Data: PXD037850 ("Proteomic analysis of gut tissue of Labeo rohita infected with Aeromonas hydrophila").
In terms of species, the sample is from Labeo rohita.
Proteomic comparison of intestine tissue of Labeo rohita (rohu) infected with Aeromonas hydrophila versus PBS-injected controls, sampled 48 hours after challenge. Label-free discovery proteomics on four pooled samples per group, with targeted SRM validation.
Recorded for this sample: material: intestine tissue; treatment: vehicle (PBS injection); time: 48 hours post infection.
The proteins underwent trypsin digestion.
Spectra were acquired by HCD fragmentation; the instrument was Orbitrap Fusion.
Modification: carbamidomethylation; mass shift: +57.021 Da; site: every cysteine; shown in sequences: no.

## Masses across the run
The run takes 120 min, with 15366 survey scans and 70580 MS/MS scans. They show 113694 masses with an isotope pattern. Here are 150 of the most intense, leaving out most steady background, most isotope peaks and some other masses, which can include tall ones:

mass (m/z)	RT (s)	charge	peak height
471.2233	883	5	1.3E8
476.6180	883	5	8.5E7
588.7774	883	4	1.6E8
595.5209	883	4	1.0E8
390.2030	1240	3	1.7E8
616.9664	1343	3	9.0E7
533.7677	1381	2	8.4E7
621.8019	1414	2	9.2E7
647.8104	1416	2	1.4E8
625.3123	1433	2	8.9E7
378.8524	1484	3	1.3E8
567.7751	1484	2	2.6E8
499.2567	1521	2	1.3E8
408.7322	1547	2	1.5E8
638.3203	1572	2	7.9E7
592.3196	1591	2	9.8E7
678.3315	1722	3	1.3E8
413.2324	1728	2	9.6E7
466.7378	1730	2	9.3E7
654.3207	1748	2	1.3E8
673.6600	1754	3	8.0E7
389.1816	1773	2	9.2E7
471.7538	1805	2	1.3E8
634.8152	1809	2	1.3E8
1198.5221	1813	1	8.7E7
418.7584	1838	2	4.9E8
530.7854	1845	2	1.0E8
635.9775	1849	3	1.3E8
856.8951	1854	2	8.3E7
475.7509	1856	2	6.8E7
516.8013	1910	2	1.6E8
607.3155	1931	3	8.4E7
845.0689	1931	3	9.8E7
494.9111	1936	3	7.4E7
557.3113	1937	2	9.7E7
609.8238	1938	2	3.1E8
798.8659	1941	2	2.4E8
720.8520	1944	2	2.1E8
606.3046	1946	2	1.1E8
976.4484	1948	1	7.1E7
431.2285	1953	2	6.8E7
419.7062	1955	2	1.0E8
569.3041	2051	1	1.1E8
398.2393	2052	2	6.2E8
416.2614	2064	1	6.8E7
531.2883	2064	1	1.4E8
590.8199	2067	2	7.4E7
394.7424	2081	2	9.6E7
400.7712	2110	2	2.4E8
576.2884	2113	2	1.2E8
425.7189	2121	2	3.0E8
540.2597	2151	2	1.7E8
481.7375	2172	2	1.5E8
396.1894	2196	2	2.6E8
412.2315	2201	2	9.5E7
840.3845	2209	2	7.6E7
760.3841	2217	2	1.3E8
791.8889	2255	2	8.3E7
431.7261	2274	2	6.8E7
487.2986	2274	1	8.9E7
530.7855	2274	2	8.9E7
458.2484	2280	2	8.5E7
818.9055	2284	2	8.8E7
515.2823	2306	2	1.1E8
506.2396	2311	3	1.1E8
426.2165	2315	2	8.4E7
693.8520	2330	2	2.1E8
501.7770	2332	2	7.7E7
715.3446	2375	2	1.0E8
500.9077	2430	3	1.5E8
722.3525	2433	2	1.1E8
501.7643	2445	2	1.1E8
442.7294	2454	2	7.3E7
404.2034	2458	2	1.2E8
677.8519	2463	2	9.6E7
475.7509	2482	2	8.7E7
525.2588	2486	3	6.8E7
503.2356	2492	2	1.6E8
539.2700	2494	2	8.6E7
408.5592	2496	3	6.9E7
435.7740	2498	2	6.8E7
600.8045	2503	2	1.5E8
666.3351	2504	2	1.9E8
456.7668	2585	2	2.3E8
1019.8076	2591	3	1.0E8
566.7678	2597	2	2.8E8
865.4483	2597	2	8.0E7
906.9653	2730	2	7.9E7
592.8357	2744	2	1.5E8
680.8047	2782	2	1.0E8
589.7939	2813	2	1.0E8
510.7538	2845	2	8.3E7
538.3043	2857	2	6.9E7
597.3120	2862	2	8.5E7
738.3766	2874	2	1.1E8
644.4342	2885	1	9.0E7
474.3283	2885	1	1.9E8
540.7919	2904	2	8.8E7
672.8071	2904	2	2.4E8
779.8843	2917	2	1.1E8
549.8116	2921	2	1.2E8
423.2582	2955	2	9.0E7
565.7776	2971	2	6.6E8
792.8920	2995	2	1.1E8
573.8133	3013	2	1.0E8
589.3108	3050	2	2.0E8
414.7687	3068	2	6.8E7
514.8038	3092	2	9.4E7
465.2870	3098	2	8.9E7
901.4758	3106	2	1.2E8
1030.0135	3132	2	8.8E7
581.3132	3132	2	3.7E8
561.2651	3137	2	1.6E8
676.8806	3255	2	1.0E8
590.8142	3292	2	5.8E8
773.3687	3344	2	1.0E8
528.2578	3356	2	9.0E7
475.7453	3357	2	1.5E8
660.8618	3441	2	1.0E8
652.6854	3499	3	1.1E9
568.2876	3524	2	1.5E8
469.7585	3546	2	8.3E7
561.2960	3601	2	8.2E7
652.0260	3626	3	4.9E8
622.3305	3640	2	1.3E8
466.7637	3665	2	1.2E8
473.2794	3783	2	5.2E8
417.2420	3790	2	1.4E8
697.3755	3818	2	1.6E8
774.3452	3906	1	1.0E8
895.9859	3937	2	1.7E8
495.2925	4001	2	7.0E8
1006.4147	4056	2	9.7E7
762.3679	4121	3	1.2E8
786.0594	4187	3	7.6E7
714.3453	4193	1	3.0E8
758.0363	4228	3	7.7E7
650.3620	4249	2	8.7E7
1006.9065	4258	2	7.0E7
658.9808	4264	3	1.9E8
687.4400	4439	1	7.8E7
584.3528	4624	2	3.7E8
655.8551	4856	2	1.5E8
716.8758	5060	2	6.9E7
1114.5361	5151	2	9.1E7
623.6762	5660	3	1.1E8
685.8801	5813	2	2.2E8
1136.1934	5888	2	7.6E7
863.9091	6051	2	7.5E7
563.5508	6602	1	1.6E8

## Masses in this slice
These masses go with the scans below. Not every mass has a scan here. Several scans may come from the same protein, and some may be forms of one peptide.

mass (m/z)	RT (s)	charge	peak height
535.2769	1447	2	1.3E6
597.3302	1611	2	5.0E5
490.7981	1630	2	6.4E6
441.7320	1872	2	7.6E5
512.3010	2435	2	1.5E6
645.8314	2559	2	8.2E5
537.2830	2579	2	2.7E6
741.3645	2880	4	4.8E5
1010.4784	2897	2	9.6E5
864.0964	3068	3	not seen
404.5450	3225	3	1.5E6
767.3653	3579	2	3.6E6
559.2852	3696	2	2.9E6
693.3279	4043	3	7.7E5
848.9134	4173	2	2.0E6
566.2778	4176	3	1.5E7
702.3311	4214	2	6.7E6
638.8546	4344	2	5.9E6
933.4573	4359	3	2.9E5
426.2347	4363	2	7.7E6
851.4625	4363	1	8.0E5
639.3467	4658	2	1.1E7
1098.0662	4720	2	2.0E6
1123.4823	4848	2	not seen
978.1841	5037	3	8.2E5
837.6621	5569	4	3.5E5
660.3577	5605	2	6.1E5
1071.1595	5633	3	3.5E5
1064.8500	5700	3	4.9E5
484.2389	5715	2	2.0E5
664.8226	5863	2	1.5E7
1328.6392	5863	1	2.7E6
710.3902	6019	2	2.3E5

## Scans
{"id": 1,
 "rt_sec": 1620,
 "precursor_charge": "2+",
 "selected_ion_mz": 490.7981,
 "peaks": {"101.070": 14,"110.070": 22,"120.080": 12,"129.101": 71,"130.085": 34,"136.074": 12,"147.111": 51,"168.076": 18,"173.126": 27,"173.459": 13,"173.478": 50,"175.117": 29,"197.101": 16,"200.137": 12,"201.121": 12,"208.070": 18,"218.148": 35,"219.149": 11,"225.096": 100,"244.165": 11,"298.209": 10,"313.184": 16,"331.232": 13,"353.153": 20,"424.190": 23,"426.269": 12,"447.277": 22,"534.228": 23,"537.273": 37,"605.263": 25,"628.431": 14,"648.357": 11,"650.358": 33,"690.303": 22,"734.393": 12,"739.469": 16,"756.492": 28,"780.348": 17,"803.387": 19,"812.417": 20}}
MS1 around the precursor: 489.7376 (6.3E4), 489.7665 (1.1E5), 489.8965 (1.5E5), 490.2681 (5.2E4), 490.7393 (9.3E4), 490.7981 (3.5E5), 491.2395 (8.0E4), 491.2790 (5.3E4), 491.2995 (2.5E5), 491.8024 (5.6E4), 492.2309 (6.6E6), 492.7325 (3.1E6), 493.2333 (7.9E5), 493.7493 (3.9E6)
Rank 1: SHQAIIIAK
Confidence in the match: 99%
Other possibilities: none in contention
Source protein: Profilin (H4Q32_026774, A0ABQ8L0B9)
Annotated peaks: 101.07 -> Q immonium | 110.07 -> H immonium | 129.10 -> y1-H2O | 130.09 -> y1-NH3 | 147.11 -> y1 | 197.10 -> a2 | 200.14 -> y2-H2O | 201.12 -> y2-NH3 | 218.15 -> y2 | 219.15 -> y2 isotope | 225.10 -> b2 | 298.21 -> AII internal | 313.18 -> QAI internal | 331.23 -> y3 | 353.15 -> b3 | 424.19 -> b4 | 426.27 -> QAII internal | 447.28 -> y8++ | 537.27 -> b5 | 628.43 -> y6 | 650.36 -> b6 | 739.47 -> y7-NH3 | 756.49 -> y7

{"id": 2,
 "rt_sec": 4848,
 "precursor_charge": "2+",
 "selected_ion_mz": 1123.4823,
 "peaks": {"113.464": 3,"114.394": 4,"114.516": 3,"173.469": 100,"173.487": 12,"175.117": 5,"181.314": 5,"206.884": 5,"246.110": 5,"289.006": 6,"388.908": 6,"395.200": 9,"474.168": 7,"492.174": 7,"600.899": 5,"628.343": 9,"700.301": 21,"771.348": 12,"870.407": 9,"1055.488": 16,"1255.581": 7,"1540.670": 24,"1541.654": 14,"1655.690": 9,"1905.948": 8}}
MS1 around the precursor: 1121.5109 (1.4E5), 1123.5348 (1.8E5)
Rank 1: DMSGTVDPQEMGQAVSSMGYR
Confidence in the match: 90%
Other possibilities: none in contention
Source protein: Sorcin (ROHU_006533, A0A498LG84)
Annotated peaks: 175.12 -> y1 | 395.20 -> y3 | 474.17 -> b5-H2O | 492.17 -> b5 | 700.30 -> y6 | 870.41 -> y8 | 1055.49 -> y10 | 1540.67 -> y14 | 1655.69 -> y15

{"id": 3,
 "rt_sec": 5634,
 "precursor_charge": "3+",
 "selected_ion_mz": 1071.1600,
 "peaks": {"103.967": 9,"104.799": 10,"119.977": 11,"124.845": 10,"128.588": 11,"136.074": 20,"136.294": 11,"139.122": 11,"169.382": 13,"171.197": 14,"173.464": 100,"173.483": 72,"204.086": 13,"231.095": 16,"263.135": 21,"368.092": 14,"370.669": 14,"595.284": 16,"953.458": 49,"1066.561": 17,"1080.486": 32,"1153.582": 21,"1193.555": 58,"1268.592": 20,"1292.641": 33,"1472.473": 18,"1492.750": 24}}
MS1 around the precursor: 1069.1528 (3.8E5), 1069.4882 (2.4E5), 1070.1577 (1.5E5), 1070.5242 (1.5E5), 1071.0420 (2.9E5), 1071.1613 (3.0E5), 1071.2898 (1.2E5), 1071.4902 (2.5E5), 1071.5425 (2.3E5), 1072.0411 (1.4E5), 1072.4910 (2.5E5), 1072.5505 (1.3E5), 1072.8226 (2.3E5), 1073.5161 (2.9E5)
Rank 1: ETDILDDDLPNSQEGNSVDSLGTLSSFEGR picked at isotope +1
Confidence in the match: 60%
Other possibilities: none of these, 40%
Source protein: Tensin-1 isoform X3 (ROHU_023035, A0A498MRY7), if the peptide is right
Annotated peaks: 231.10 -> b2 | 595.28 -> y5 | 953.46 -> y9 | 1066.56 -> y10 | 1153.58 -> y11 | 1268.59 -> y12

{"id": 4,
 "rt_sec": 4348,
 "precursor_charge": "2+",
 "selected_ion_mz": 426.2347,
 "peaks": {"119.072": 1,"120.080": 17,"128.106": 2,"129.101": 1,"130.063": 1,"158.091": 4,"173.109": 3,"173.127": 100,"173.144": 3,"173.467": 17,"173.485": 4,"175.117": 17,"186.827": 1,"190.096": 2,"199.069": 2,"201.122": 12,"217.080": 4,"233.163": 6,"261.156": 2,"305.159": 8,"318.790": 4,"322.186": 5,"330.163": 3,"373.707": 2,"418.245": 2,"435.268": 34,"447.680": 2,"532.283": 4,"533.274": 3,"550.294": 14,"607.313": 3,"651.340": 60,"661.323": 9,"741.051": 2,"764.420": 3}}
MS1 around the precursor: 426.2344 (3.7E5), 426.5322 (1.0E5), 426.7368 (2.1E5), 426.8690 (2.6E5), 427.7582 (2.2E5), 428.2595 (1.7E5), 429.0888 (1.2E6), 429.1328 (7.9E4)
Rank 1: SLTDLFR
Confidence in the match: 99%
Other possibilities: none in contention
Source protein: Sorcin (ROHU_006533, A0A498LG84)
Annotated peaks: 120.08 -> F immonium | 158.09 -> y1-NH3 | 173.13 -> a2 | 175.12 -> y1 | 199.07 -> TD-H2O internal | 201.12 -> b2 | 217.08 -> TD internal | 233.16 -> LF-CO internal | 261.16 -> LF internal | 305.16 -> y2-NH3 | 322.19 -> y2 | 330.16 -> LTD internal | 373.71 -> y6-H2O++ | 418.25 -> y3-NH3 | 435.27 -> y3 | 532.28 -> y4-H2O | 550.29 -> y4 | 651.34 -> y5 | 764.42 -> y6

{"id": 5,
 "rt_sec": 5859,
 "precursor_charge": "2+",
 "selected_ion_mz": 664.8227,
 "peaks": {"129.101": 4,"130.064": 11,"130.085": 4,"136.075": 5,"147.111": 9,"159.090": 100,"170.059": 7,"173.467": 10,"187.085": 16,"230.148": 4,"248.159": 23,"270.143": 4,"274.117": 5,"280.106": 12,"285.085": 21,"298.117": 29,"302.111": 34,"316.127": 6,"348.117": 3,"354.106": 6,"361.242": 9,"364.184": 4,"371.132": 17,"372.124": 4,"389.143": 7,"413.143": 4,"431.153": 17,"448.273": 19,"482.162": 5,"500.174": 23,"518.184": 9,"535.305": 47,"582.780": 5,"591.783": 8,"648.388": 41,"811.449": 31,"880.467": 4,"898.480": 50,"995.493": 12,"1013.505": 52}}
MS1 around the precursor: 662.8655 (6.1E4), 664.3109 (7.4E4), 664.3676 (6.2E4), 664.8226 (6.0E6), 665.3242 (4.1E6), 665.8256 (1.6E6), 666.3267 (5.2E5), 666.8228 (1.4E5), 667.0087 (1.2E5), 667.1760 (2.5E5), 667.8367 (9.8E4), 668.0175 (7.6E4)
Rank 1: [+42.0106]-SWDSYISSLTK
Confidence in the match: 99%
Other possibilities: none in contention
Source protein: Profilin (H4Q32_026774, A0ABQ8L0B9)
Annotated peaks: 129.10 -> y1-H2O | 130.09 -> y1-NH3 | 136.08 -> Y immonium | 147.11 -> y1 | 159.09 -> W immonium | 230.15 -> y2-H2O | 248.16 -> y2 | 274.12 -> WD-CO internal | 298.12 -> b2-H2O | 302.11 -> WD internal | 316.13 -> b2 | 361.24 -> y3 | 364.18 -> SYI internal | 371.13 -> WDS-H2O internal | 389.14 -> WDS internal | 413.14 -> b3-H2O | 431.15 -> b3 | 448.27 -> y4 | 500.17 -> b4-H2O | 518.18 -> b4 | 535.31 -> y5 | 591.78 -> y10-NH3++ | 648.39 -> y6 | 811.45 -> y7 | 880.47 -> y8-H2O | 898.48 -> y8 | 995.49 -> y9-H2O | 1013.51 -> y9

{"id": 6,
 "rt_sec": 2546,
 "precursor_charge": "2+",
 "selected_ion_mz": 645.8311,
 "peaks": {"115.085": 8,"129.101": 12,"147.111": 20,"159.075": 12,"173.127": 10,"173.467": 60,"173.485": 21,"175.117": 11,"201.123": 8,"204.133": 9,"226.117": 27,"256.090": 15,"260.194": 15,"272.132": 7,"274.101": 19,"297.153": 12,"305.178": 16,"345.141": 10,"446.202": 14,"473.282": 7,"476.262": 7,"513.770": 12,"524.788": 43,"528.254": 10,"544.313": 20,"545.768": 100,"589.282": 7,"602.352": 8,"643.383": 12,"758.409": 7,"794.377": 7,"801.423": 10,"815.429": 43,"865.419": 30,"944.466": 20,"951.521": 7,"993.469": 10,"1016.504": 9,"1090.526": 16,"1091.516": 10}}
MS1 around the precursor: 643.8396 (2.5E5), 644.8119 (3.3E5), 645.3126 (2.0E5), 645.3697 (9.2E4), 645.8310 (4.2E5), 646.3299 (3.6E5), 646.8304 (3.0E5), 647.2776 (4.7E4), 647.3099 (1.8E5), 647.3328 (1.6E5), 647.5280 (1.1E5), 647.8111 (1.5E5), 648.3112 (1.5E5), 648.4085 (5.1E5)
Rank 1: LSPQAM[+15.9949]NCIIK
Confidence in the match: 99%
Other possibilities: none in contention
Source protein: Sorcin (ROHU_006533, A0A498LG84)
Annotated peaks: 129.10 -> y1-H2O | 147.11 -> y1 | 173.13 -> a2 | 201.12 -> b2 | 260.19 -> y2 | 297.15 -> PQA internal | 513.77 -> y9-CH4SO++ | 545.77 -> y9++ | 589.28 -> y10++ | 794.38 -> y6 | 801.42 -> y7-CH4SO | 865.42 -> y7 | 993.47 -> y8 | 1090.53 -> y9

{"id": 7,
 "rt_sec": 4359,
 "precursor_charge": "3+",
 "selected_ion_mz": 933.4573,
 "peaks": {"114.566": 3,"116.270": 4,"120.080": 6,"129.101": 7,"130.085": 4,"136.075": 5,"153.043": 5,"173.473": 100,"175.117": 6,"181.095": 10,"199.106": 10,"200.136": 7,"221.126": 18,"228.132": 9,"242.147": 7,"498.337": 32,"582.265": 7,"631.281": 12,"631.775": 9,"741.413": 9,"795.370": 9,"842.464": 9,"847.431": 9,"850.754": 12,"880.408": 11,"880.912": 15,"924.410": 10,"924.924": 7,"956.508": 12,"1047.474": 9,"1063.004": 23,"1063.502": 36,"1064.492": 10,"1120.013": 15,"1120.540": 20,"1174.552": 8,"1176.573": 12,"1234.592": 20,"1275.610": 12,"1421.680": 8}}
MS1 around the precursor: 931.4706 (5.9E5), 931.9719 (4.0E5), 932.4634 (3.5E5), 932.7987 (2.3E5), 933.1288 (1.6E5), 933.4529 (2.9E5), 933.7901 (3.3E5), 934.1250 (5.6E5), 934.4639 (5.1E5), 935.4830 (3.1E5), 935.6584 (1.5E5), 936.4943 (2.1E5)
Rank 1: IQGMDHLENGPSVSVDYNTQDPLIR
Confidence in the match: 90%
Other possibilities: none in contention
Source protein: Tensin-1 isoform X3 (ROHU_023035, A0A498MRY7)
Annotated peaks: 136.08 -> Y immonium | 175.12 -> y1 | 242.15 -> b2 | 498.34 -> y4 | 631.28 -> b12-H2O++ | 631.78 -> b12-NH3++ | 741.41 -> y6 | 795.37 -> b7 | 842.46 -> y7 | 924.41 -> b8 | 956.51 -> y8 | 1234.59 -> y10

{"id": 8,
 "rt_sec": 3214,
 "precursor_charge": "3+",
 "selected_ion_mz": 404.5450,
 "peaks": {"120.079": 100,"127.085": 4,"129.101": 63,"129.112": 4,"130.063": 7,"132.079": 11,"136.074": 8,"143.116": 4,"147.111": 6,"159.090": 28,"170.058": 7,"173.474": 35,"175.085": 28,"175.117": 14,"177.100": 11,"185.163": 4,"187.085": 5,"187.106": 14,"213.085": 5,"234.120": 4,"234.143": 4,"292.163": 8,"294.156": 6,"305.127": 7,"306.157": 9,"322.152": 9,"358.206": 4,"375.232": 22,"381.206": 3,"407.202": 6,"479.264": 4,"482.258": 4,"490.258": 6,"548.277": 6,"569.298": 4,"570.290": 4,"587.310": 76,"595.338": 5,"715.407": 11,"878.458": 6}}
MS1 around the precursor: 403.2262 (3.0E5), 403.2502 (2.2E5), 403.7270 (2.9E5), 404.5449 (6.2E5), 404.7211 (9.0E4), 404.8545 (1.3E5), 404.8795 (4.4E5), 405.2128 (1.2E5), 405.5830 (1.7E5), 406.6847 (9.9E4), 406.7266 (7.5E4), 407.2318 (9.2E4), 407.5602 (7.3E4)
Rank 1: FWYKPDISR
Confidence in the match: 99%
Other possibilities: none in contention
Source protein: Tensin-1 isoform X3 (ROHU_023035, A0A498MRY7)
Annotated peaks: 120.08 -> F immonium | 129.11 -> R immonium | 136.07 -> Y immonium | 159.09 -> W immonium | 175.12 -> y1 | 213.09 -> PD internal | 292.16 -> YK internal | 294.16 -> y5++ | 306.16 -> a2 | 358.21 -> y6++ | 375.23 -> y3 | 490.26 -> y4 | 569.30 -> y5-H2O | 587.31 -> y5 | 715.41 -> y6 | 878.46 -> y7

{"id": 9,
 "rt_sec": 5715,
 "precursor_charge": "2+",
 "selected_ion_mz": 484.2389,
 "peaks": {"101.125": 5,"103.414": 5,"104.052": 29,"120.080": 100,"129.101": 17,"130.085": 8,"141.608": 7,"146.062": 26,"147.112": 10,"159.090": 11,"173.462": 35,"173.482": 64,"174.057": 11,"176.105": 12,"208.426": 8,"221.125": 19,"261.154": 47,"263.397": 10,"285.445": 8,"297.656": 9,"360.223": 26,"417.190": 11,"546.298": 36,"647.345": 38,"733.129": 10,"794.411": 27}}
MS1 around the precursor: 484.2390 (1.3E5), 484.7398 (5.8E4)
Rank 1: [+42.0106]-MFTWVNK
Confidence in the match: 99%
Other possibilities: none in contention
Source protein: EH domain-containing protein 4 (H4Q32_011129, A0ABQ8LUU4)
Annotated peaks: 104.05 -> M immonium | 120.08 -> F immonium | 129.10 -> y1-H2O | 130.09 -> y1-NH3 | 146.06 -> a1 | 147.11 -> y1 | 159.09 -> W immonium | 174.06 -> b1 | 261.15 -> y2 | 360.22 -> y3 | 546.30 -> y4 | 647.35 -> y5 | 794.41 -> y6

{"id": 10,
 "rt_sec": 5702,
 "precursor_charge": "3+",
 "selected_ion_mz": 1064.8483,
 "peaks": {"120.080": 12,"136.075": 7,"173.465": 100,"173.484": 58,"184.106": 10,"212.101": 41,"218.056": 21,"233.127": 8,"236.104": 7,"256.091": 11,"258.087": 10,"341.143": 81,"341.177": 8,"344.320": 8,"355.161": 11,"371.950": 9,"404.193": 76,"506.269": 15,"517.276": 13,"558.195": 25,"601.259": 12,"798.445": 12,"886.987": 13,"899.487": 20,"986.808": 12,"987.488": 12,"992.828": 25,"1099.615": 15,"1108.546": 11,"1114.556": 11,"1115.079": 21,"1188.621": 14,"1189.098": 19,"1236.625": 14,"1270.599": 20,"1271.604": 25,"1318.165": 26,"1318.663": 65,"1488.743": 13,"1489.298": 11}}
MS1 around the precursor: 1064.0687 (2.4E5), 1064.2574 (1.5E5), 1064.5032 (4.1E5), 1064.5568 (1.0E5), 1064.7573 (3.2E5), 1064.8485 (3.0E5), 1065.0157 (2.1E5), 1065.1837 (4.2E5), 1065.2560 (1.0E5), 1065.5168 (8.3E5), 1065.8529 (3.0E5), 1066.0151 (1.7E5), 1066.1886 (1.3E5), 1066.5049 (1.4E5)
Rank 1: GCPNEPYFGCLSALVYQHSITPLALPCK
Confidence in the match: 90%
Other possibilities: none in contention
Source protein: Tensin-1 isoform X3 (ROHU_023035, A0A498MRY7)
Annotated peaks: 120.08 -> F immonium | 136.08 -> Y immonium | 218.06 -> b2 | 341.14 -> PNE internal | 404.19 -> y3 | 517.28 -> y4 | 558.20 -> b5 | 601.26 -> PNEPY internal | 798.45 -> y7 | 899.49 -> y8 | 1099.62 -> y10 | 1114.56 -> y20++ | 1318.17 -> y23++ | 1318.66 -> y23++ isotope

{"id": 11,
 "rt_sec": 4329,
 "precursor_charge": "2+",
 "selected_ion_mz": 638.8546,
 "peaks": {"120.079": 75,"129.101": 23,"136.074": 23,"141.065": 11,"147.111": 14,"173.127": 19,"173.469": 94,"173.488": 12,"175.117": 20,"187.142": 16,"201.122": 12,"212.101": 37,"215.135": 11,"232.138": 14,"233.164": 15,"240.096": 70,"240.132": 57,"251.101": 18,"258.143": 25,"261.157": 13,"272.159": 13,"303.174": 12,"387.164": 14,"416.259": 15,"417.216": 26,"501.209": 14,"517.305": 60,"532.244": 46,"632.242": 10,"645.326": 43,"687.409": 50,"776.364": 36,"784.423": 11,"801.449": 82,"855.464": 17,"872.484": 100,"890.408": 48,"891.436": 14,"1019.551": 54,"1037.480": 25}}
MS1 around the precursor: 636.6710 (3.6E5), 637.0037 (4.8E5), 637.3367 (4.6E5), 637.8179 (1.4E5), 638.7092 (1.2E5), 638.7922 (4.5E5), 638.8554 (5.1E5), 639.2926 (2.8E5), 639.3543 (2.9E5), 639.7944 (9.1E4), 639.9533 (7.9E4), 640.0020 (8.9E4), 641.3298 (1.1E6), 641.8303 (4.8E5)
Rank 1: GSLFANGITLAGR
Confidence in the match: 99%
Other possibilities: none in contention
Source protein: Profilin (H4Q32_026774, A0ABQ8L0B9)
Annotated peaks: 120.08 -> F immonium | 173.13 -> SL-CO internal | 175.12 -> y1 | 187.14 -> IT-CO internal | 201.12 -> SL internal | 215.14 -> IT internal | 232.14 -> y2 | 233.16 -> LF-CO internal | 240.13 -> b3-H2O | 258.14 -> b3 | 261.16 -> LF internal | 272.16 -> GIT internal | 303.17 -> y3 | 416.26 -> y4 | 517.31 -> y5 | 687.41 -> y7 | 784.42 -> y8-NH3 | 801.45 -> y8 | 855.46 -> y9-NH3 | 872.48 -> y9 | 1019.55 -> y10

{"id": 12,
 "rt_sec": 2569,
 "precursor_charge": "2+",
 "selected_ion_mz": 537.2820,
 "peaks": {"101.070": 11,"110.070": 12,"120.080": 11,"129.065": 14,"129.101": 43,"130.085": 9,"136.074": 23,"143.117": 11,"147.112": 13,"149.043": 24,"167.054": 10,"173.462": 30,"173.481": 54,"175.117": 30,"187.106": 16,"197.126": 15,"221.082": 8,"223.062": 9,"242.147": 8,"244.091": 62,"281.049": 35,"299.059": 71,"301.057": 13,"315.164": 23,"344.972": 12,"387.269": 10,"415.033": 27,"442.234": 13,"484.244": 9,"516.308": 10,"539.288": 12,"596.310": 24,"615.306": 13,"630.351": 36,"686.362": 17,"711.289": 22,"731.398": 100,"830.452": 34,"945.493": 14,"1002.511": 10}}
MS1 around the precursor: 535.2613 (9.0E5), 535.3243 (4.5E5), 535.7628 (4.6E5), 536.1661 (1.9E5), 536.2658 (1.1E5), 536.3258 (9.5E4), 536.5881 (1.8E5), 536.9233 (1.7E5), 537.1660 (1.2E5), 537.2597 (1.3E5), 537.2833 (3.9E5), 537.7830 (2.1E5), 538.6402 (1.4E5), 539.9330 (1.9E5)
Rank 1: AGDVTNELVR
Confidence in the match: 99%
Other possibilities: none in contention
Source protein: Tensin-1 isoform X3 (ROHU_023035, A0A498MRY7)
Annotated peaks: 101.07 -> a2 | 129.07 -> b2 | 175.12 -> y1 | 244.09 -> b3 | 315.16 -> VTN internal | 387.27 -> y3 | 516.31 -> y4 | 630.35 -> y5 | 731.40 -> y6 | 945.49 -> y8 | 1002.51 -> y9

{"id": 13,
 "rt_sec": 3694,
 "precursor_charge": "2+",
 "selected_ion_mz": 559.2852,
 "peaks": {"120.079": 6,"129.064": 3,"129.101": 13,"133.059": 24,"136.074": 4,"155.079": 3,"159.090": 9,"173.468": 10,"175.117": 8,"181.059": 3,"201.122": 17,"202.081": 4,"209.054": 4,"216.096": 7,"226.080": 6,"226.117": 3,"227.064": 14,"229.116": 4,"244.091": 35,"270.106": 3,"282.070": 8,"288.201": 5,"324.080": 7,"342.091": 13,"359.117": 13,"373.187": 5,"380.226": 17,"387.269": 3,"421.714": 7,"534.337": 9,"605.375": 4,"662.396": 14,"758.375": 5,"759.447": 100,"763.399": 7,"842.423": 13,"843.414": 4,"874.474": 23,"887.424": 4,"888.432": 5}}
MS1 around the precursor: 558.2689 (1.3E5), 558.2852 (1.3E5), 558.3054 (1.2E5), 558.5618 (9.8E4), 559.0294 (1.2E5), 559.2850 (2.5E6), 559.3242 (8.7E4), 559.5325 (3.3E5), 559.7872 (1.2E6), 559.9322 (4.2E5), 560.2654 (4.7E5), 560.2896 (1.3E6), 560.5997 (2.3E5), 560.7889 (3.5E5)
Rank 1: DQDPGAFVIR
Confidence in the match: 99%
Other possibilities: none in contention
Source protein: Tensin-1 isoform X3 (ROHU_023035, A0A498MRY7)
Annotated peaks: 120.08 -> F immonium | 129.06 -> GA internal | 155.08 -> PG internal | 175.12 -> y1 | 216.10 -> a2 | 226.08 -> b2-H2O | 226.12 -> PGA internal | 227.06 -> b2-NH3 | 244.09 -> b2 | 270.11 -> DPG internal | 288.20 -> y2 | 342.09 -> b3-NH3 | 359.12 -> b3 | 373.19 -> PGAF internal | 380.23 -> y7++ | 387.27 -> y3 | 534.34 -> y4 | 605.38 -> y5 | 662.40 -> y6 | 759.45 -> y7 | 874.47 -> y8

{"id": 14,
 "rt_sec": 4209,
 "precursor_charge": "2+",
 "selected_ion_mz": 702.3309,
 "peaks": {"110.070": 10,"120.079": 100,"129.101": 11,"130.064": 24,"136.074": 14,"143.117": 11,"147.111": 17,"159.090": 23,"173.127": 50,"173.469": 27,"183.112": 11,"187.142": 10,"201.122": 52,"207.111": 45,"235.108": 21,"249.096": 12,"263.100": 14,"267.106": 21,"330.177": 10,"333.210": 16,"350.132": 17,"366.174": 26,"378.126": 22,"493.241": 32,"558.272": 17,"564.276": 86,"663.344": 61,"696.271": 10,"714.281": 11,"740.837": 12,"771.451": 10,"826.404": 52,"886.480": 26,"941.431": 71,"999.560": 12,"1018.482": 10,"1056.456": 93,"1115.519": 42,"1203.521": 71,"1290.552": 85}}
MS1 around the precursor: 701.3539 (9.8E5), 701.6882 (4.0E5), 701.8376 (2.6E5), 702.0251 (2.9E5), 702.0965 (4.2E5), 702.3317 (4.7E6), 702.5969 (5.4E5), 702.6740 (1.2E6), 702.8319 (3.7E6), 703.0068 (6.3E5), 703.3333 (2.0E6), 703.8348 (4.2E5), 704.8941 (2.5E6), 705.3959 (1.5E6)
Rank 1: ISFDDYVACSVK
Confidence in the match: 99%
Other possibilities: none in contention
Source protein: Sorcin (ROHU_006533, A0A498LG84)
Annotated peaks: 120.08 -> F immonium | 129.10 -> y1-H2O | 136.07 -> Y immonium | 147.11 -> y1 | 173.13 -> a2 | 183.11 -> b2-H2O | 201.12 -> b2 | 207.11 -> SF-CO internal | 235.11 -> SF internal | 263.10 -> FD internal | 330.18 -> b3-H2O | 333.21 -> y3 | 350.13 -> SFD internal | 378.13 -> FDD internal | 493.24 -> y4 | 564.28 -> y5 | 663.34 -> y6 | 826.40 -> y7 | 941.43 -> y8 | 1056.46 -> y9 | 1203.52 -> y10 | 1290.55 -> y11

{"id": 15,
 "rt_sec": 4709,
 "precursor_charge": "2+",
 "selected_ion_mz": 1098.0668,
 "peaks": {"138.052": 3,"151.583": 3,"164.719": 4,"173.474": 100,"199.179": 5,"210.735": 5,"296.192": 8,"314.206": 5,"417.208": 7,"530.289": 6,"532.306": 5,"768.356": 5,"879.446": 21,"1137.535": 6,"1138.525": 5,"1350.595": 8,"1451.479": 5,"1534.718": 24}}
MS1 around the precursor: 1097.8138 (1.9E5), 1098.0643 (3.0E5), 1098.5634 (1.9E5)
Rank 1: IISVTFPSNVEEPSYSANIK
Confidence in the match: 90%
Other possibilities: none in contention
Source protein: Tensin-1 isoform X3 (ROHU_023035, A0A498MRY7)
Annotated peaks: 199.18 -> a2 | 296.19 -> b3-H2O | 314.21 -> b3 | 532.31 -> y5 | 879.45 -> y8 | 1137.54 -> y10 | 1534.72 -> y14

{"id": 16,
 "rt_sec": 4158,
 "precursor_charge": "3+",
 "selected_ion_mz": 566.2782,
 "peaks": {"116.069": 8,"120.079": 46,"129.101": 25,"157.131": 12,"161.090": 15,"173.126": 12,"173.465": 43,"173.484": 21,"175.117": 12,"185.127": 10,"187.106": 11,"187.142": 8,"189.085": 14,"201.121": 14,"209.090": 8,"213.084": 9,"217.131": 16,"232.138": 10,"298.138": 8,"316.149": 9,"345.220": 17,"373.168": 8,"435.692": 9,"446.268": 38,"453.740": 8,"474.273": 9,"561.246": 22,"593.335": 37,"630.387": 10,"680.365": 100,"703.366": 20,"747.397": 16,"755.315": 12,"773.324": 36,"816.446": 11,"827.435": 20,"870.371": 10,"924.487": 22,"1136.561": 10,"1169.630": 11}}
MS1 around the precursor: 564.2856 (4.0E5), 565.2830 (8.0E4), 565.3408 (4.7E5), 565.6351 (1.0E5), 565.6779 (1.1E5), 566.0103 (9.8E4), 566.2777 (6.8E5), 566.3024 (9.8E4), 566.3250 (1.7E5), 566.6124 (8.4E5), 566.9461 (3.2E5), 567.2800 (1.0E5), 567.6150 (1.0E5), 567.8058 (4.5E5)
Rank 1: TSDKEPDPFSFTIGR
Confidence in the match: 99%
Other possibilities: none in contention
Source protein: Profilin (H4Q32_026774, A0ABQ8L0B9)
Annotated peaks: 120.08 -> F immonium | 161.09 -> a2 | 175.12 -> y1 | 189.09 -> b2 | 213.08 -> PD internal | 232.14 -> y2 | 345.22 -> y3 | 373.17 -> DKE internal | 435.69 -> b8++ | 446.27 -> y4 | 453.74 -> y8-H2O++ | 561.25 -> b5 | 593.34 -> y5 | 680.37 -> y6 | 755.32 -> b7-H2O | 773.32 -> b7 | 827.44 -> y7 | 870.37 -> b8 | 924.49 -> y8 | 1136.56 -> y10

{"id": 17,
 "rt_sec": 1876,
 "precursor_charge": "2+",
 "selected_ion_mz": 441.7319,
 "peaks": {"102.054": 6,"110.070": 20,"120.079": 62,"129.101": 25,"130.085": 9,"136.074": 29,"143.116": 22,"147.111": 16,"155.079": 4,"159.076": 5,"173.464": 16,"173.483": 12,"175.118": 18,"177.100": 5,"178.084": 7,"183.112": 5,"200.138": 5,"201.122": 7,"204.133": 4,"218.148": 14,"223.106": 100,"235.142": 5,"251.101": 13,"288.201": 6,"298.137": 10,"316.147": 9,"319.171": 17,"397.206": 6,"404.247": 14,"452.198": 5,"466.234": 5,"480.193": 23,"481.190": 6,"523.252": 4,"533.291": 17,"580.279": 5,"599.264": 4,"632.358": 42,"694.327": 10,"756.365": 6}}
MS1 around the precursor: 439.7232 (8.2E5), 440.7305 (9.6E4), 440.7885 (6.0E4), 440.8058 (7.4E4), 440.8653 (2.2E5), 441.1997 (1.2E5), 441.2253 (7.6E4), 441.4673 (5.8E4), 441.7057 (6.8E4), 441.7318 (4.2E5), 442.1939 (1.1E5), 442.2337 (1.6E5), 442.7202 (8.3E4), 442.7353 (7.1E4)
Rank 1: SYVESVAK
Confidence in the match: 99%
Other possibilities: none in contention
Source protein: Tensin-1 isoform X3 (ROHU_023035, A0A498MRY7)
Annotated peaks: 102.05 -> E immonium | 129.10 -> y1-H2O | 130.09 -> y1-NH3 | 136.07 -> Y immonium | 147.11 -> y1 | 200.14 -> y2-H2O | 201.12 -> y2-NH3 | 218.15 -> y2 | 223.11 -> a2 | 251.10 -> b2 | 298.14 -> VES-H2O internal | 316.15 -> VES internal | 404.25 -> y4 | 533.29 -> y5 | 632.36 -> y6
Probable second peptide in the scan: HGGGGGGFGGGGFGSR (3+), giving 175.12 -> y1 | 319.17 -> y3 | 466.23 -> y4 | 480.19 -> b7 | 580.28 -> y6 | 694.33 -> y8

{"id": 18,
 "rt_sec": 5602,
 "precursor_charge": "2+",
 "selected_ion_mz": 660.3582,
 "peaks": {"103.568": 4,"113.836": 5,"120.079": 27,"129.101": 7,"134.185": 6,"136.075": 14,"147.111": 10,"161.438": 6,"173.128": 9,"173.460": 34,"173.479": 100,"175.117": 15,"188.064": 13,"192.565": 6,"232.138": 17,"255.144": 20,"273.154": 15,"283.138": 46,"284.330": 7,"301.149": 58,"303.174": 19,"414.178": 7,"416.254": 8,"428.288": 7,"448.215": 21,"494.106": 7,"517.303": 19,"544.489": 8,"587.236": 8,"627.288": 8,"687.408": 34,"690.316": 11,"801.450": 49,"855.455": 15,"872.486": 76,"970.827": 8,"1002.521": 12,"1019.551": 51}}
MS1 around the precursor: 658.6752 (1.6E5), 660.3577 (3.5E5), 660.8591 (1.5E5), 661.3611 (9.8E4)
Relative to scan 11, this peptide measures about 43.01 Da heavier. Shared peaks include scan 11's y2, y3, y4, y5, y7, y8, y9 and y10. Shifted by that mass: that scan's b3 to 301.15.
Rank 1: [+43.0058]-GSLFANGITLAGR
Confidence in the match: 90%
Other possibilities: none in contention
Source protein: Profilin (H4Q32_026774, A0ABQ8L0B9)
Annotated peaks: 120.08 -> F immonium | 175.12 -> y1 | 188.06 -> b2 | 232.14 -> y2 | 273.15 -> a3 | 283.14 -> b3-H2O | 301.15 -> b3 | 303.17 -> y3 | 416.25 -> y4 | 448.22 -> b4 | 517.30 -> y5 | 687.41 -> y7 | 690.32 -> b7 | 801.45 -> y8 | 855.46 -> y9-NH3 | 872.49 -> y9 | 1002.52 -> y10-NH3 | 1019.55 -> y10

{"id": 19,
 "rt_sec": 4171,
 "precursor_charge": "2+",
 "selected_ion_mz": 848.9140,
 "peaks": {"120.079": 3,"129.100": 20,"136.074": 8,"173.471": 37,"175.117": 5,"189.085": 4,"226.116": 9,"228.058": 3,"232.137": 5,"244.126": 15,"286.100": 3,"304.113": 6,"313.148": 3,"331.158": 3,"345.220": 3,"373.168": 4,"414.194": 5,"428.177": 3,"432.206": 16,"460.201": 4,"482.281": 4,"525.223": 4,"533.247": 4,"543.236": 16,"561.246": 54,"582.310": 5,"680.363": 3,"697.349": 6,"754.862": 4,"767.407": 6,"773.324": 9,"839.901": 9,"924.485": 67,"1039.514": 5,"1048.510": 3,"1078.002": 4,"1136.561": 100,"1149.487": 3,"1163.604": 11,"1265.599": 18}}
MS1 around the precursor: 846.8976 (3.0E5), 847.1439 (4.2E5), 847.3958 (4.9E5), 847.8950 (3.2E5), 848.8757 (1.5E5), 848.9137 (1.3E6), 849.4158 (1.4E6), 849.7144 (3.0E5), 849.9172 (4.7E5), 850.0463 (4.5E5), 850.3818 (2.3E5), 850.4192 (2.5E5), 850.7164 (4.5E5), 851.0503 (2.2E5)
The same neutral mass as scan 16, at another charge and at about the same time. Recurring here: that scan's b5, b7, y1, y2, y3, y6, y8 and y10.
Rank 1: TSDKEPDPFSFTIGR
Confidence in the match: 99%
Other possibilities: none in contention
Source protein: Profilin (H4Q32_026774, A0ABQ8L0B9)
Annotated peaks: 120.08 -> F immonium | 175.12 -> y1 | 189.09 -> b2 | 232.14 -> y2 | 244.13 -> DK internal | 286.10 -> b3-H2O | 304.11 -> b3 | 313.15 -> SDK-H2O internal | 331.16 -> SDK internal | 345.22 -> y3 | 373.17 -> DKE internal | 414.19 -> b4-H2O | 432.21 -> b4 | 460.20 -> SDKE internal | 533.25 -> a5 | 543.24 -> b5-H2O | 561.25 -> b5 | 680.36 -> y6 | 697.35 -> y12++ | 754.86 -> y13++ | 773.32 -> b7 | 839.90 -> p-H2O++ | 924.49 -> y8 | 1039.51 -> y9 | 1136.56 -> y10 | 1265.60 -> y11

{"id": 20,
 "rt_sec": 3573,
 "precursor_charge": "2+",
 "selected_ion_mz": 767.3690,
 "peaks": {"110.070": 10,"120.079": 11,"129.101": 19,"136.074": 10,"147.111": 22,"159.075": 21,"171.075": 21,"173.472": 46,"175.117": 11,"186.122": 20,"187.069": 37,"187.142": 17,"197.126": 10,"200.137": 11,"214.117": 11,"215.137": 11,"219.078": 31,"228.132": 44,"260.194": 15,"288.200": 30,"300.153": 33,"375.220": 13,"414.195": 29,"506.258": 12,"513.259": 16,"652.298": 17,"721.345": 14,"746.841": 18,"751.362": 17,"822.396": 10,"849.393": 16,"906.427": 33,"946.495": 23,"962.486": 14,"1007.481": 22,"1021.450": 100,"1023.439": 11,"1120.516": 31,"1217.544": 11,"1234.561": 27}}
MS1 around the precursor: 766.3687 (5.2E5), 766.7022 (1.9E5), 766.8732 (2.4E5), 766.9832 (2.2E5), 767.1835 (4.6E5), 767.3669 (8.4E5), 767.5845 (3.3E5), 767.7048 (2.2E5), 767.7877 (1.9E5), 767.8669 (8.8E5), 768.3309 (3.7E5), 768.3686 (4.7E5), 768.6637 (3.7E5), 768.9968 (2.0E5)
Rank 1: DALNVDGQNTMDIK
Confidence in the match: 90%
Other possibilities: none in contention
Source protein: Profilin (H4Q32_026774, A0ABQ8L0B9)
Annotated peaks: 129.10 -> y1-H2O | 147.11 -> y1 | 159.08 -> a2 | 186.12 -> NV-CO internal | 187.07 -> b2 | 200.14 -> LN-CO internal | 214.12 -> NV internal | 228.13 -> LN internal | 260.19 -> y2 | 300.15 -> b3 | 375.22 -> y3 | 414.20 -> b4 | 506.26 -> y4 | 513.26 -> b5 | 721.35 -> y6 | 906.43 -> y8 | 1021.45 -> y9 | 1120.52 -> y10 | 1217.54 -> y11-NH3 | 1234.56 -> y11

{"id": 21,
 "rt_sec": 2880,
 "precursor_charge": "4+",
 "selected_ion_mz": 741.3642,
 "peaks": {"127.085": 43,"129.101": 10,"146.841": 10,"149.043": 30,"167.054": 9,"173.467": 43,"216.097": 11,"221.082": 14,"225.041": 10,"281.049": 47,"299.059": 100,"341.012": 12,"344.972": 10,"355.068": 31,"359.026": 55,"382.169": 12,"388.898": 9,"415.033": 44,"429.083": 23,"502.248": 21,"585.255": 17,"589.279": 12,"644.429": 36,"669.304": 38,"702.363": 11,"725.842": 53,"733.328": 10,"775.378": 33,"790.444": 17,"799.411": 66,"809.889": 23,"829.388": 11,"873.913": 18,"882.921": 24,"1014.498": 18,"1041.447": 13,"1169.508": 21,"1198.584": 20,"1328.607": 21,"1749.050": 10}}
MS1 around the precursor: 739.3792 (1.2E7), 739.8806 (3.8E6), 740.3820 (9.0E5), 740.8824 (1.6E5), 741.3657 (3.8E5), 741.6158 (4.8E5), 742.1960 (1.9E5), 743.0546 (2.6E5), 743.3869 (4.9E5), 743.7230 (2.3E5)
Rank 1: TDRTDEVSHQPALVSQPSSQPLSPEEK
Confidence in the match: 90%
Other possibilities: none in contention
Source protein: Tensin-1 isoform X3 (ROHU_023035, A0A498MRY7)
Annotated peaks: 129.10 -> y1-H2O | 502.25 -> y4 | 585.26 -> b10++ | 589.28 -> y5 | 669.30 -> b12++ | 702.36 -> y6 | 725.84 -> b13++ | 775.38 -> b14++ | 799.41 -> y7 | 809.89 -> b15-H2O++ | 873.91 -> b16-H2O++ | 882.92 -> b16++ | 1014.50 -> y9 | 1041.45 -> b9 | 1169.51 -> b10 | 1198.58 -> y11

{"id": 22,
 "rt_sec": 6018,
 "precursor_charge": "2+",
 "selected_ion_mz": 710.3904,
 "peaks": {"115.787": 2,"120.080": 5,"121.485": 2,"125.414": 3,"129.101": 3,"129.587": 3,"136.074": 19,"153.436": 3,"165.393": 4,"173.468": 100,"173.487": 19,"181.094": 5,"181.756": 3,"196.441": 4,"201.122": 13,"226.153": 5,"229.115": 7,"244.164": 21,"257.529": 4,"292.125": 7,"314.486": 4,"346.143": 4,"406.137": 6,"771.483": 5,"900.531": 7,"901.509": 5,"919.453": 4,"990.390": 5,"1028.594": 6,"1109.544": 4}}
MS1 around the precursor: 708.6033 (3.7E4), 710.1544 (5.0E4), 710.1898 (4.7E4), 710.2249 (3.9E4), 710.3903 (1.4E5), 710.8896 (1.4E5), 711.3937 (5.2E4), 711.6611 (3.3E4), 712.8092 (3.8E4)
Rank 1: DLYQELSTLIPK
Confidence in the match: 90%
Other possibilities: none in contention
Source protein: Integrin beta (ROHU_001999, A0A498P003)
Annotated peaks: 129.10 -> y1-H2O | 136.07 -> Y immonium | 201.12 -> a2 | 226.15 -> y2-H2O | 229.12 -> b2 | 244.16 -> y2 | 771.48 -> y7 | 900.53 -> y8 | 1028.59 -> y9

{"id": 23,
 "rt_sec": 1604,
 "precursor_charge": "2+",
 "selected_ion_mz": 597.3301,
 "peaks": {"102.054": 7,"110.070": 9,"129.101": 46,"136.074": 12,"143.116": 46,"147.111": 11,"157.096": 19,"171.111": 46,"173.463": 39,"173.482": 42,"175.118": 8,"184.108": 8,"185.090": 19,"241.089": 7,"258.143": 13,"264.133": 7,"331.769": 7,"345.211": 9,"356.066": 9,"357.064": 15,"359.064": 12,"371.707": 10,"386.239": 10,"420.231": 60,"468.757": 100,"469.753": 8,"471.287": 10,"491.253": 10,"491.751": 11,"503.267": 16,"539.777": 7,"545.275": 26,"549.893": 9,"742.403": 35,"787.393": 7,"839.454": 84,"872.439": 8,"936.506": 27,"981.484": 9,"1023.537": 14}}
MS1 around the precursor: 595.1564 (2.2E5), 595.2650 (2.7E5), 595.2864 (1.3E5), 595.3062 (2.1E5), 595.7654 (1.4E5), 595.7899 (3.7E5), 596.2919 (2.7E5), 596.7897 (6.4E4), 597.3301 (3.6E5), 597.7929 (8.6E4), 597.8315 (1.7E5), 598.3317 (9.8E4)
Rank 1: VASPPPTAQPTK
Confidence in the match: 99%
Other possibilities: none in contention
Source protein: Tensin-1 isoform X3 (ROHU_023035, A0A498MRY7)
Annotated peaks: 129.10 -> y1-H2O | 143.12 -> a2 | 147.11 -> y1 | 157.10 -> SP-CO internal | 171.11 -> b2 | 185.09 -> SP internal | 258.14 -> b3 | 345.21 -> y3 | 371.71 -> y7++ | 420.23 -> y8++ | 468.76 -> y9++ | 503.27 -> y10-H2O++ | 742.40 -> y7 | 839.45 -> y8 | 936.51 -> y9 | 1023.54 -> y10

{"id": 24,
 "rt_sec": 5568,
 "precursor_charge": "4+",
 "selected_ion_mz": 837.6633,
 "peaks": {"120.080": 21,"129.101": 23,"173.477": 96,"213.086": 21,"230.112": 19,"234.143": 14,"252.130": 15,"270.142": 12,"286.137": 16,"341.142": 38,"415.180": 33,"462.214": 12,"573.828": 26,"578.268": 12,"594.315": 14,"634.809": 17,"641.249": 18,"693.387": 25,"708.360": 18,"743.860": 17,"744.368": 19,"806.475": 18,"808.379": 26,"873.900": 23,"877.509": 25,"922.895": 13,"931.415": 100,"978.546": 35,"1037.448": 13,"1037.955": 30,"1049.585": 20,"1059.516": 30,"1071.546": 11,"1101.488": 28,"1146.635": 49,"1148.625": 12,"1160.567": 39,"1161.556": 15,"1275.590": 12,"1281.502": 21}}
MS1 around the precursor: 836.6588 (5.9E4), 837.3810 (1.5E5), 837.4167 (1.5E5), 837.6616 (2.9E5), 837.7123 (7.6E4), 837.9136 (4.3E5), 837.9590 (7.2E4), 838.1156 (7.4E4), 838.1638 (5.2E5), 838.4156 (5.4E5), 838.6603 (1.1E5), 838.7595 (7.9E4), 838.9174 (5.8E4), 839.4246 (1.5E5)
Rank 1: KQGSTTDNVSHLFAEMDPDQPATAIVNFVSK
Confidence in the match: 99%
Other possibilities: none in contention
Source protein: Tensin-1 isoform X3 (ROHU_023035, A0A498MRY7)
Annotated peaks: 120.08 -> b2-H2O++ | 129.10 -> y1-H2O | 213.09 -> DP internal | 234.14 -> y2 | 252.13 -> PAT-H2O internal | 270.14 -> PAT internal | 341.14 -> PDQ internal | 573.83 -> y11++ | 578.27 -> b11++ | 594.32 -> y5 | 634.81 -> b12++ | 693.39 -> y6 | 743.86 -> b14++ | 744.37 -> b14++ isotope | 806.48 -> y7 | 808.38 -> b15++ | 873.90 -> b16++ | 877.51 -> y8 | 922.90 -> b17-NH3++ | 931.42 -> b17++ | 978.55 -> y9 | 1037.45 -> b19++ | 1037.96 -> b19++ isotope | 1049.59 -> y10 | 1101.49 -> b20++ | 1146.64 -> y11

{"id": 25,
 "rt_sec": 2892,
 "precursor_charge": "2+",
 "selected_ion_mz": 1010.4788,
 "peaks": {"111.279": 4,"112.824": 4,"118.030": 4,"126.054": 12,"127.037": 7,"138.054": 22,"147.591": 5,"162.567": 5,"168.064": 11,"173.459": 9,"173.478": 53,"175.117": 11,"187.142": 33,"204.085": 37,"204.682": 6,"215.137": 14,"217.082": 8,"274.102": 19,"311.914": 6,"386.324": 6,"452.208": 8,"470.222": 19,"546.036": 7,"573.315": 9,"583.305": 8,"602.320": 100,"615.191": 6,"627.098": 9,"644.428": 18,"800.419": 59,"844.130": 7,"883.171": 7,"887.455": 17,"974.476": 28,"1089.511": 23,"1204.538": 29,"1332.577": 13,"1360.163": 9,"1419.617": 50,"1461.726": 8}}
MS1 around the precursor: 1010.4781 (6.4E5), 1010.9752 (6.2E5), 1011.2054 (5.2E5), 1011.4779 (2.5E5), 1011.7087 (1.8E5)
Rank 1: TISEGLSQDDSSPTPGSSVR
Confidence in the match: 99%
Other possibilities: none in contention
Source protein: Tensin-1 isoform X3 (ROHU_023035, A0A498MRY7)
Annotated peaks: 175.12 -> y1 | 187.14 -> a2 | 215.14 -> b2 | 217.08 -> SE internal | 274.10 -> SEG internal | 470.22 -> b5-H2O | 583.31 -> b6-H2O | 602.32 -> y6 | 800.42 -> y8 | 887.46 -> y9 | 974.48 -> y10 | 1089.51 -> y11 | 1204.54 -> y12 | 1332.58 -> y13 | 1419.62 -> y14

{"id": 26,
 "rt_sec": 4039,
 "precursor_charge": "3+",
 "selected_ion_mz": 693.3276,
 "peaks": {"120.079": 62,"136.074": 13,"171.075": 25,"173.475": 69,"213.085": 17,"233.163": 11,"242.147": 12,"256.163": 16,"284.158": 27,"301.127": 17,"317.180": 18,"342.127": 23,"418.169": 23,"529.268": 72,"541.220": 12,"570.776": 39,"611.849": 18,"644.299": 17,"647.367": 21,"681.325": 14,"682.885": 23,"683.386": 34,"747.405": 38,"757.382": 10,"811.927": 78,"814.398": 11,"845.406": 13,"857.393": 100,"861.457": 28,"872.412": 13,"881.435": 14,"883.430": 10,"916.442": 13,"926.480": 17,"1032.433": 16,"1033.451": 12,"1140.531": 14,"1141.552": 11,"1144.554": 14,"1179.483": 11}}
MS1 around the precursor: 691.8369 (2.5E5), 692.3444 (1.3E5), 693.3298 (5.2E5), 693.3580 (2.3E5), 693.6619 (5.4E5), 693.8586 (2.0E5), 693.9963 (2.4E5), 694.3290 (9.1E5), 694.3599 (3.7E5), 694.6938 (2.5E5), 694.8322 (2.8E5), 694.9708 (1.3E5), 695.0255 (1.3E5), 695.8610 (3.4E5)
Rank 1: HYPISTVTFCDIDPQER
Confidence in the match: 90%
Other possibilities: none in contention
Source protein: Tensin-1 isoform X3 (ROHU_023035, A0A498MRY7)
Annotated peaks: 120.08 -> F immonium | 136.07 -> Y immonium | 301.13 -> b2 | 529.27 -> y4 | 644.30 -> y5 | 681.33 -> b6-H2O | 757.38 -> y6 | 872.41 -> y7 | 881.44 -> b8-H2O | 1032.43 -> y8 | 1179.48 -> y9

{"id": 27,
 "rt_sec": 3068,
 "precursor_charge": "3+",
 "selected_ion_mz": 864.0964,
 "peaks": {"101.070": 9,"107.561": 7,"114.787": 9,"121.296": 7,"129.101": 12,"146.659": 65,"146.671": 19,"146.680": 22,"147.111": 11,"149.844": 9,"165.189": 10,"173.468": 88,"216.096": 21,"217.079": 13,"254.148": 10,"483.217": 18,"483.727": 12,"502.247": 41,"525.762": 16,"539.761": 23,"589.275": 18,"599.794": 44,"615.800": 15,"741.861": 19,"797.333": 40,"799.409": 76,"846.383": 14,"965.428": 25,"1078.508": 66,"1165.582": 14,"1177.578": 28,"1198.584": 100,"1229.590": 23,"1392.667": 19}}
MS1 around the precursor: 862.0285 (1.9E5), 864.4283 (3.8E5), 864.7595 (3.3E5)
Against scan 21, this peptide measures about 372.16 Da lighter. Recurring here: scan 21's y4, y5, y7 and y11. Shifted by that mass, divided by the ion's charge: that scan's b10 to 797.33 (b7 here), b12++ to 483.22 (b9++ here), b13++ to 539.76 (b10++ here).
Rank 1: TDEVSHQPALVSQPSSQPLSPEEK
Confidence in the match: 90%
Other possibilities: none in contention
Source protein: Tensin-1 isoform X3 (ROHU_023035, A0A498MRY7)
Annotated peaks: 101.07 -> Q immonium | 129.10 -> y1-H2O | 147.11 -> y1 | 216.10 -> SQ internal | 217.08 -> b2 | 483.22 -> b9++ | 502.25 -> y4 | 539.76 -> b10++ | 589.28 -> y5 | 599.79 -> y11++ | 797.33 -> b7 | 799.41 -> y7 | 965.43 -> b9 | 1078.51 -> b10 | 1177.58 -> b11 | 1198.58 -> y11 | 1392.67 -> b13

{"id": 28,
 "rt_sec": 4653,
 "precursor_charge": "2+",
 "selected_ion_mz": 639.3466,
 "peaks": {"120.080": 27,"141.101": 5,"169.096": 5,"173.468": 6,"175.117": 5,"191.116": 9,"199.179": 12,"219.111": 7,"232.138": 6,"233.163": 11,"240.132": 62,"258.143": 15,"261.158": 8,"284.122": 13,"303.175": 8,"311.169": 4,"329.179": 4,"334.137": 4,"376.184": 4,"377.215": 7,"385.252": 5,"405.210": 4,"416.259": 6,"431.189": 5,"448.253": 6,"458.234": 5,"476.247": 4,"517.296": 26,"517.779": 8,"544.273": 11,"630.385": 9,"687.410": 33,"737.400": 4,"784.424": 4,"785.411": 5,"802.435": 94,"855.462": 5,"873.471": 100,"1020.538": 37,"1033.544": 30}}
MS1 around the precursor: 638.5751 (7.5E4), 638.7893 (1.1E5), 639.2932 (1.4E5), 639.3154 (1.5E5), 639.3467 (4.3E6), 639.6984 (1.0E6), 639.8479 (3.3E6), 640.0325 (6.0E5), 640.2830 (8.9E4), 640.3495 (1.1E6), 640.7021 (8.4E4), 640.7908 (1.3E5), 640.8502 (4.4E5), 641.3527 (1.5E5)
Compared with scan 11, the neutral mass is about 0.98 Da heavier. The peaks in common include scan 11's b3, y1, y2, y3, y4 and y7. Moved by the same mass: scan 11's y8 to 802.44, y9 to 873.47, y10 to 1020.54.
Rank 1: GSLFAN[+0.9840]GITLAGR
Confidence in the match: 99%
Other possibilities: none in contention
Source protein: Profilin (H4Q32_026774, A0ABQ8L0B9)
Annotated peaks: 120.08 -> F immonium | 175.12 -> y1 | 191.12 -> FA-CO internal | 219.11 -> FA internal | 232.14 -> y2 | 233.16 -> LF-CO internal | 240.13 -> b3-H2O | 258.14 -> b3 | 261.16 -> LF internal | 303.18 -> y3 | 334.14 -> FAN[+0.9840] internal | 377.22 -> a4 | 405.21 -> b4 | 416.26 -> y4 | 448.25 -> a5 | 458.23 -> b5-H2O | 476.25 -> b5 | 630.39 -> y6 | 687.41 -> y7 | 784.42 -> y8-H2O | 785.41 -> y8-NH3 | 802.44 -> y8 | 855.46 -> y9-H2O | 873.47 -> y9 | 1020.54 -> y10

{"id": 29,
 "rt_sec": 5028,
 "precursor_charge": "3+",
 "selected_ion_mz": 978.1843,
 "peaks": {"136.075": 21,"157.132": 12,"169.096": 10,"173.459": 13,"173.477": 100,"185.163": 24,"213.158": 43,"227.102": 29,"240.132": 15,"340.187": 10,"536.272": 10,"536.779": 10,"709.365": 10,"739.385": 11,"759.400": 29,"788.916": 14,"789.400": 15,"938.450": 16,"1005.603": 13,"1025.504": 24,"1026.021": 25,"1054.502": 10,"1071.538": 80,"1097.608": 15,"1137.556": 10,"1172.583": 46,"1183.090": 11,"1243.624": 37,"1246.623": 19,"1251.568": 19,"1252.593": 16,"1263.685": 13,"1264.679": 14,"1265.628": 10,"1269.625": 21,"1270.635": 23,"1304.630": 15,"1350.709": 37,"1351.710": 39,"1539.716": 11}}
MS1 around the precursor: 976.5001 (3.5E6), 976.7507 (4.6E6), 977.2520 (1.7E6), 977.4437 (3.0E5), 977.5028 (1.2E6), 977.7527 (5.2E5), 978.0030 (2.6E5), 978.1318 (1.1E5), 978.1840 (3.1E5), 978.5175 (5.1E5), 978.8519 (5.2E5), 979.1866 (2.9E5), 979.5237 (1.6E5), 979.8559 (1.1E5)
Rank 1: LVIPTRDPLEESPEIATPTNPAAEMLK
Confidence in the match: 90%
Other possibilities: none in contention
Source protein: Tensin-1 isoform X3 (ROHU_023035, A0A498MRY7)
Annotated peaks: 169.10 -> PA internal | 185.16 -> a2 | 213.16 -> b2 | 227.10 -> PE internal | 240.13 -> PAA internal | 536.27 -> y10++ | 536.78 -> y10++ isotope | 759.40 -> y7 | 788.92 -> b14++ | 1005.60 -> b9 | 1054.50 -> y10-NH3 | 1071.54 -> y10 | 1172.58 -> y11 | 1243.62 -> y12 | 1246.62 -> y23-H2O++ | 1263.69 -> b11 | 1264.68 -> b11 isotope | 1350.71 -> b12 | 1351.71 -> b12 isotope

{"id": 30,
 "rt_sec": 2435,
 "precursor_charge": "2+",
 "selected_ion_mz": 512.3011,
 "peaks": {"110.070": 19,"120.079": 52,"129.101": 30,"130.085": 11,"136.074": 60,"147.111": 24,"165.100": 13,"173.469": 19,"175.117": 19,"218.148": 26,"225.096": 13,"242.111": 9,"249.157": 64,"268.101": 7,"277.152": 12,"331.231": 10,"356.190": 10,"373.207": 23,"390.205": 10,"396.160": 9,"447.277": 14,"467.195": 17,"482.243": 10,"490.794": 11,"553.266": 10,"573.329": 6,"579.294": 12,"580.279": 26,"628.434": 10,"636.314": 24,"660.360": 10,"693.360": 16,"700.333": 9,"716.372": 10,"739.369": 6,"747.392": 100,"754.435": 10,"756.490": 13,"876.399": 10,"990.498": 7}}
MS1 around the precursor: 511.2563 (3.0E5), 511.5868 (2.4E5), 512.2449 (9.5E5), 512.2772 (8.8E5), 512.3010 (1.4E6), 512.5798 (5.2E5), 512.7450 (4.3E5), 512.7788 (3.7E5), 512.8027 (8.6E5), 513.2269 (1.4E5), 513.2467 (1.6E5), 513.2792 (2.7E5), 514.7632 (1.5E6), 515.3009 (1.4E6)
Compared with scan 1, the neutral mass is about 43.01 Da heavier. Recurring here: that scan's y1, y2, y3, y6, y7 and y8++. Shifted by that mass: that scan's b2 to 268.10, b3 to 396.16, b4 to 467.20, b5 to 580.28, b6 to 693.36.
Rank 1: [+43.0058]-SHQAIIIAK
Confidence in the match: 90%
Other possibilities: none in contention
Source protein: Profilin (H4Q32_026774, A0ABQ8L0B9)
Annotated peaks: 110.07 -> H immonium | 129.10 -> y1-H2O | 130.09 -> y1-NH3 | 147.11 -> y1 | 218.15 -> y2 | 225.10 -> b4-H2O++ | 268.10 -> b2 | 331.23 -> y3 | 396.16 -> b3 | 447.28 -> y8++ | 467.20 -> b4 | 580.28 -> b5 | 628.43 -> y6 | 693.36 -> b6 | 756.49 -> y7

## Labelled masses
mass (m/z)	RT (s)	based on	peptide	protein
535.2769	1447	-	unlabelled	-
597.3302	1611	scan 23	VASPPPTAQPTK	Tensin-1 isoform X3 (A0A498MRY7)
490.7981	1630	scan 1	SHQAIIIAK	Profilin (A0ABQ8L0B9)
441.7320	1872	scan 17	SYVESVAK	Tensin-1 isoform X3 (A0A498MRY7)
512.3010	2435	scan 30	[+43.0058]-SHQAIIIAK	Profilin (A0ABQ8L0B9)
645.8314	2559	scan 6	LSPQAM[+15.9949]NCIIK	Sorcin (A0A498LG84)
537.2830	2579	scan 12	AGDVTNELVR	Tensin-1 isoform X3 (A0A498MRY7)
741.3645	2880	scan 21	TDRTDEVSHQPALVSQPSSQPLSPEEK	Tensin-1 isoform X3 (A0A498MRY7)
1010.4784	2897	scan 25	TISEGLSQDDSSPTPGSSVR	Tensin-1 isoform X3 (A0A498MRY7)
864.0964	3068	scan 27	TDEVSHQPALVSQPSSQPLSPEEK	Tensin-1 isoform X3 (A0A498MRY7)
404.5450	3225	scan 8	FWYKPDISR	Tensin-1 isoform X3 (A0A498MRY7)
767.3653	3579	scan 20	DALNVDGQNTMDIK	Profilin (A0ABQ8L0B9)
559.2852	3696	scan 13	DQDPGAFVIR	Tensin-1 isoform X3 (A0A498MRY7)
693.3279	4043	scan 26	HYPISTVTFCDIDPQER	Tensin-1 isoform X3 (A0A498MRY7)
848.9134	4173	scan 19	TSDKEPDPFSFTIGR	Profilin (A0ABQ8L0B9)
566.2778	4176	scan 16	TSDKEPDPFSFTIGR	Profilin (A0ABQ8L0B9)
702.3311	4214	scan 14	ISFDDYVACSVK	Sorcin (A0A498LG84)
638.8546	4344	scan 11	GSLFANGITLAGR	Profilin (A0ABQ8L0B9)
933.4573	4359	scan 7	IQGMDHLENGPSVSVDYNTQDPLIR	Tensin-1 isoform X3 (A0A498MRY7)
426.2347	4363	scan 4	SLTDLFR	Sorcin (A0A498LG84)
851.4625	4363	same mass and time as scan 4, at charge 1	SLTDLFR	Sorcin (A0A498LG84)
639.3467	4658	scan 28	GSLFAN[+0.9840]GITLAGR	Profilin (A0ABQ8L0B9)
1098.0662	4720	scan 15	IISVTFPSNVEEPSYSANIK	Tensin-1 isoform X3 (A0A498MRY7)
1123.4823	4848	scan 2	DMSGTVDPQEMGQAVSSMGYR	Sorcin (A0A498LG84)
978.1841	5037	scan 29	LVIPTRDPLEESPEIATPTNPAAEMLK	Tensin-1 isoform X3 (A0A498MRY7)
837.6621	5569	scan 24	KQGSTTDNVSHLFAEMDPDQPATAIVNFVSK	Tensin-1 isoform X3 (A0A498MRY7)
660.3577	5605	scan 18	[+43.0058]-GSLFANGITLAGR	Profilin (A0ABQ8L0B9)
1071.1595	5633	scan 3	ETDILDDDLPNSQEGNSVDSLGTLSSFEGR picked at isotope +1 (uncertain)	Tensin-1 isoform X3 (A0A498MRY7), if the peptide is right
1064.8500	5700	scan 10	GCPNEPYFGCLSALVYQHSITPLALPCK	Tensin-1 isoform X3 (A0A498MRY7)
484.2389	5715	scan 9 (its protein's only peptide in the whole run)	[+42.0106]-MFTWVNK	EH domain-containing protein 4 (A0ABQ8LUU4) (rests on one peptide)
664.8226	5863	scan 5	[+42.0106]-SWDSYISSLTK	Profilin (A0ABQ8L0B9)
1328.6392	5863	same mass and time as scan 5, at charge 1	[+42.0106]-SWDSYISSLTK	Profilin (A0ABQ8L0B9)
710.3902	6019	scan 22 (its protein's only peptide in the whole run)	DLYQELSTLIPK	Integrin beta (A0A498P003) (rests on one peptide)

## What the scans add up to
- Scans 1, 5, 11, 16, 18, 19, 20, 28 and 30: 5 peptides of Profilin (H4Q32_026774, A0ABQ8L0B9). These scans cover residues 2-12, 125-137, 144-157 and 160-183 of its 280 residues.
- Scans 2, 4, 6 and 14: 4 peptides of Sorcin (ROHU_006533, A0A498LG84). These scans cover residues 26-57, 65-76 and 79-85 of its 109 residues.
- Scans 7, 8, 10, 12, 13, 15, 17, 21, 23, 24, 25, 26, 27 and 29: 14 peptides of Tensin-1 isoform X3 (ROHU_023035, A0A498MRY7). These scans cover residues 157-176, 446-470, 555-581, 994-1013, 1119-1126, 1541-1549, 1558-1567, 1582-1593, 1595-1604, 1619-1673, 1739-1755 and 1774-1804 of its 1812 residues. Scan 3 may belong here too.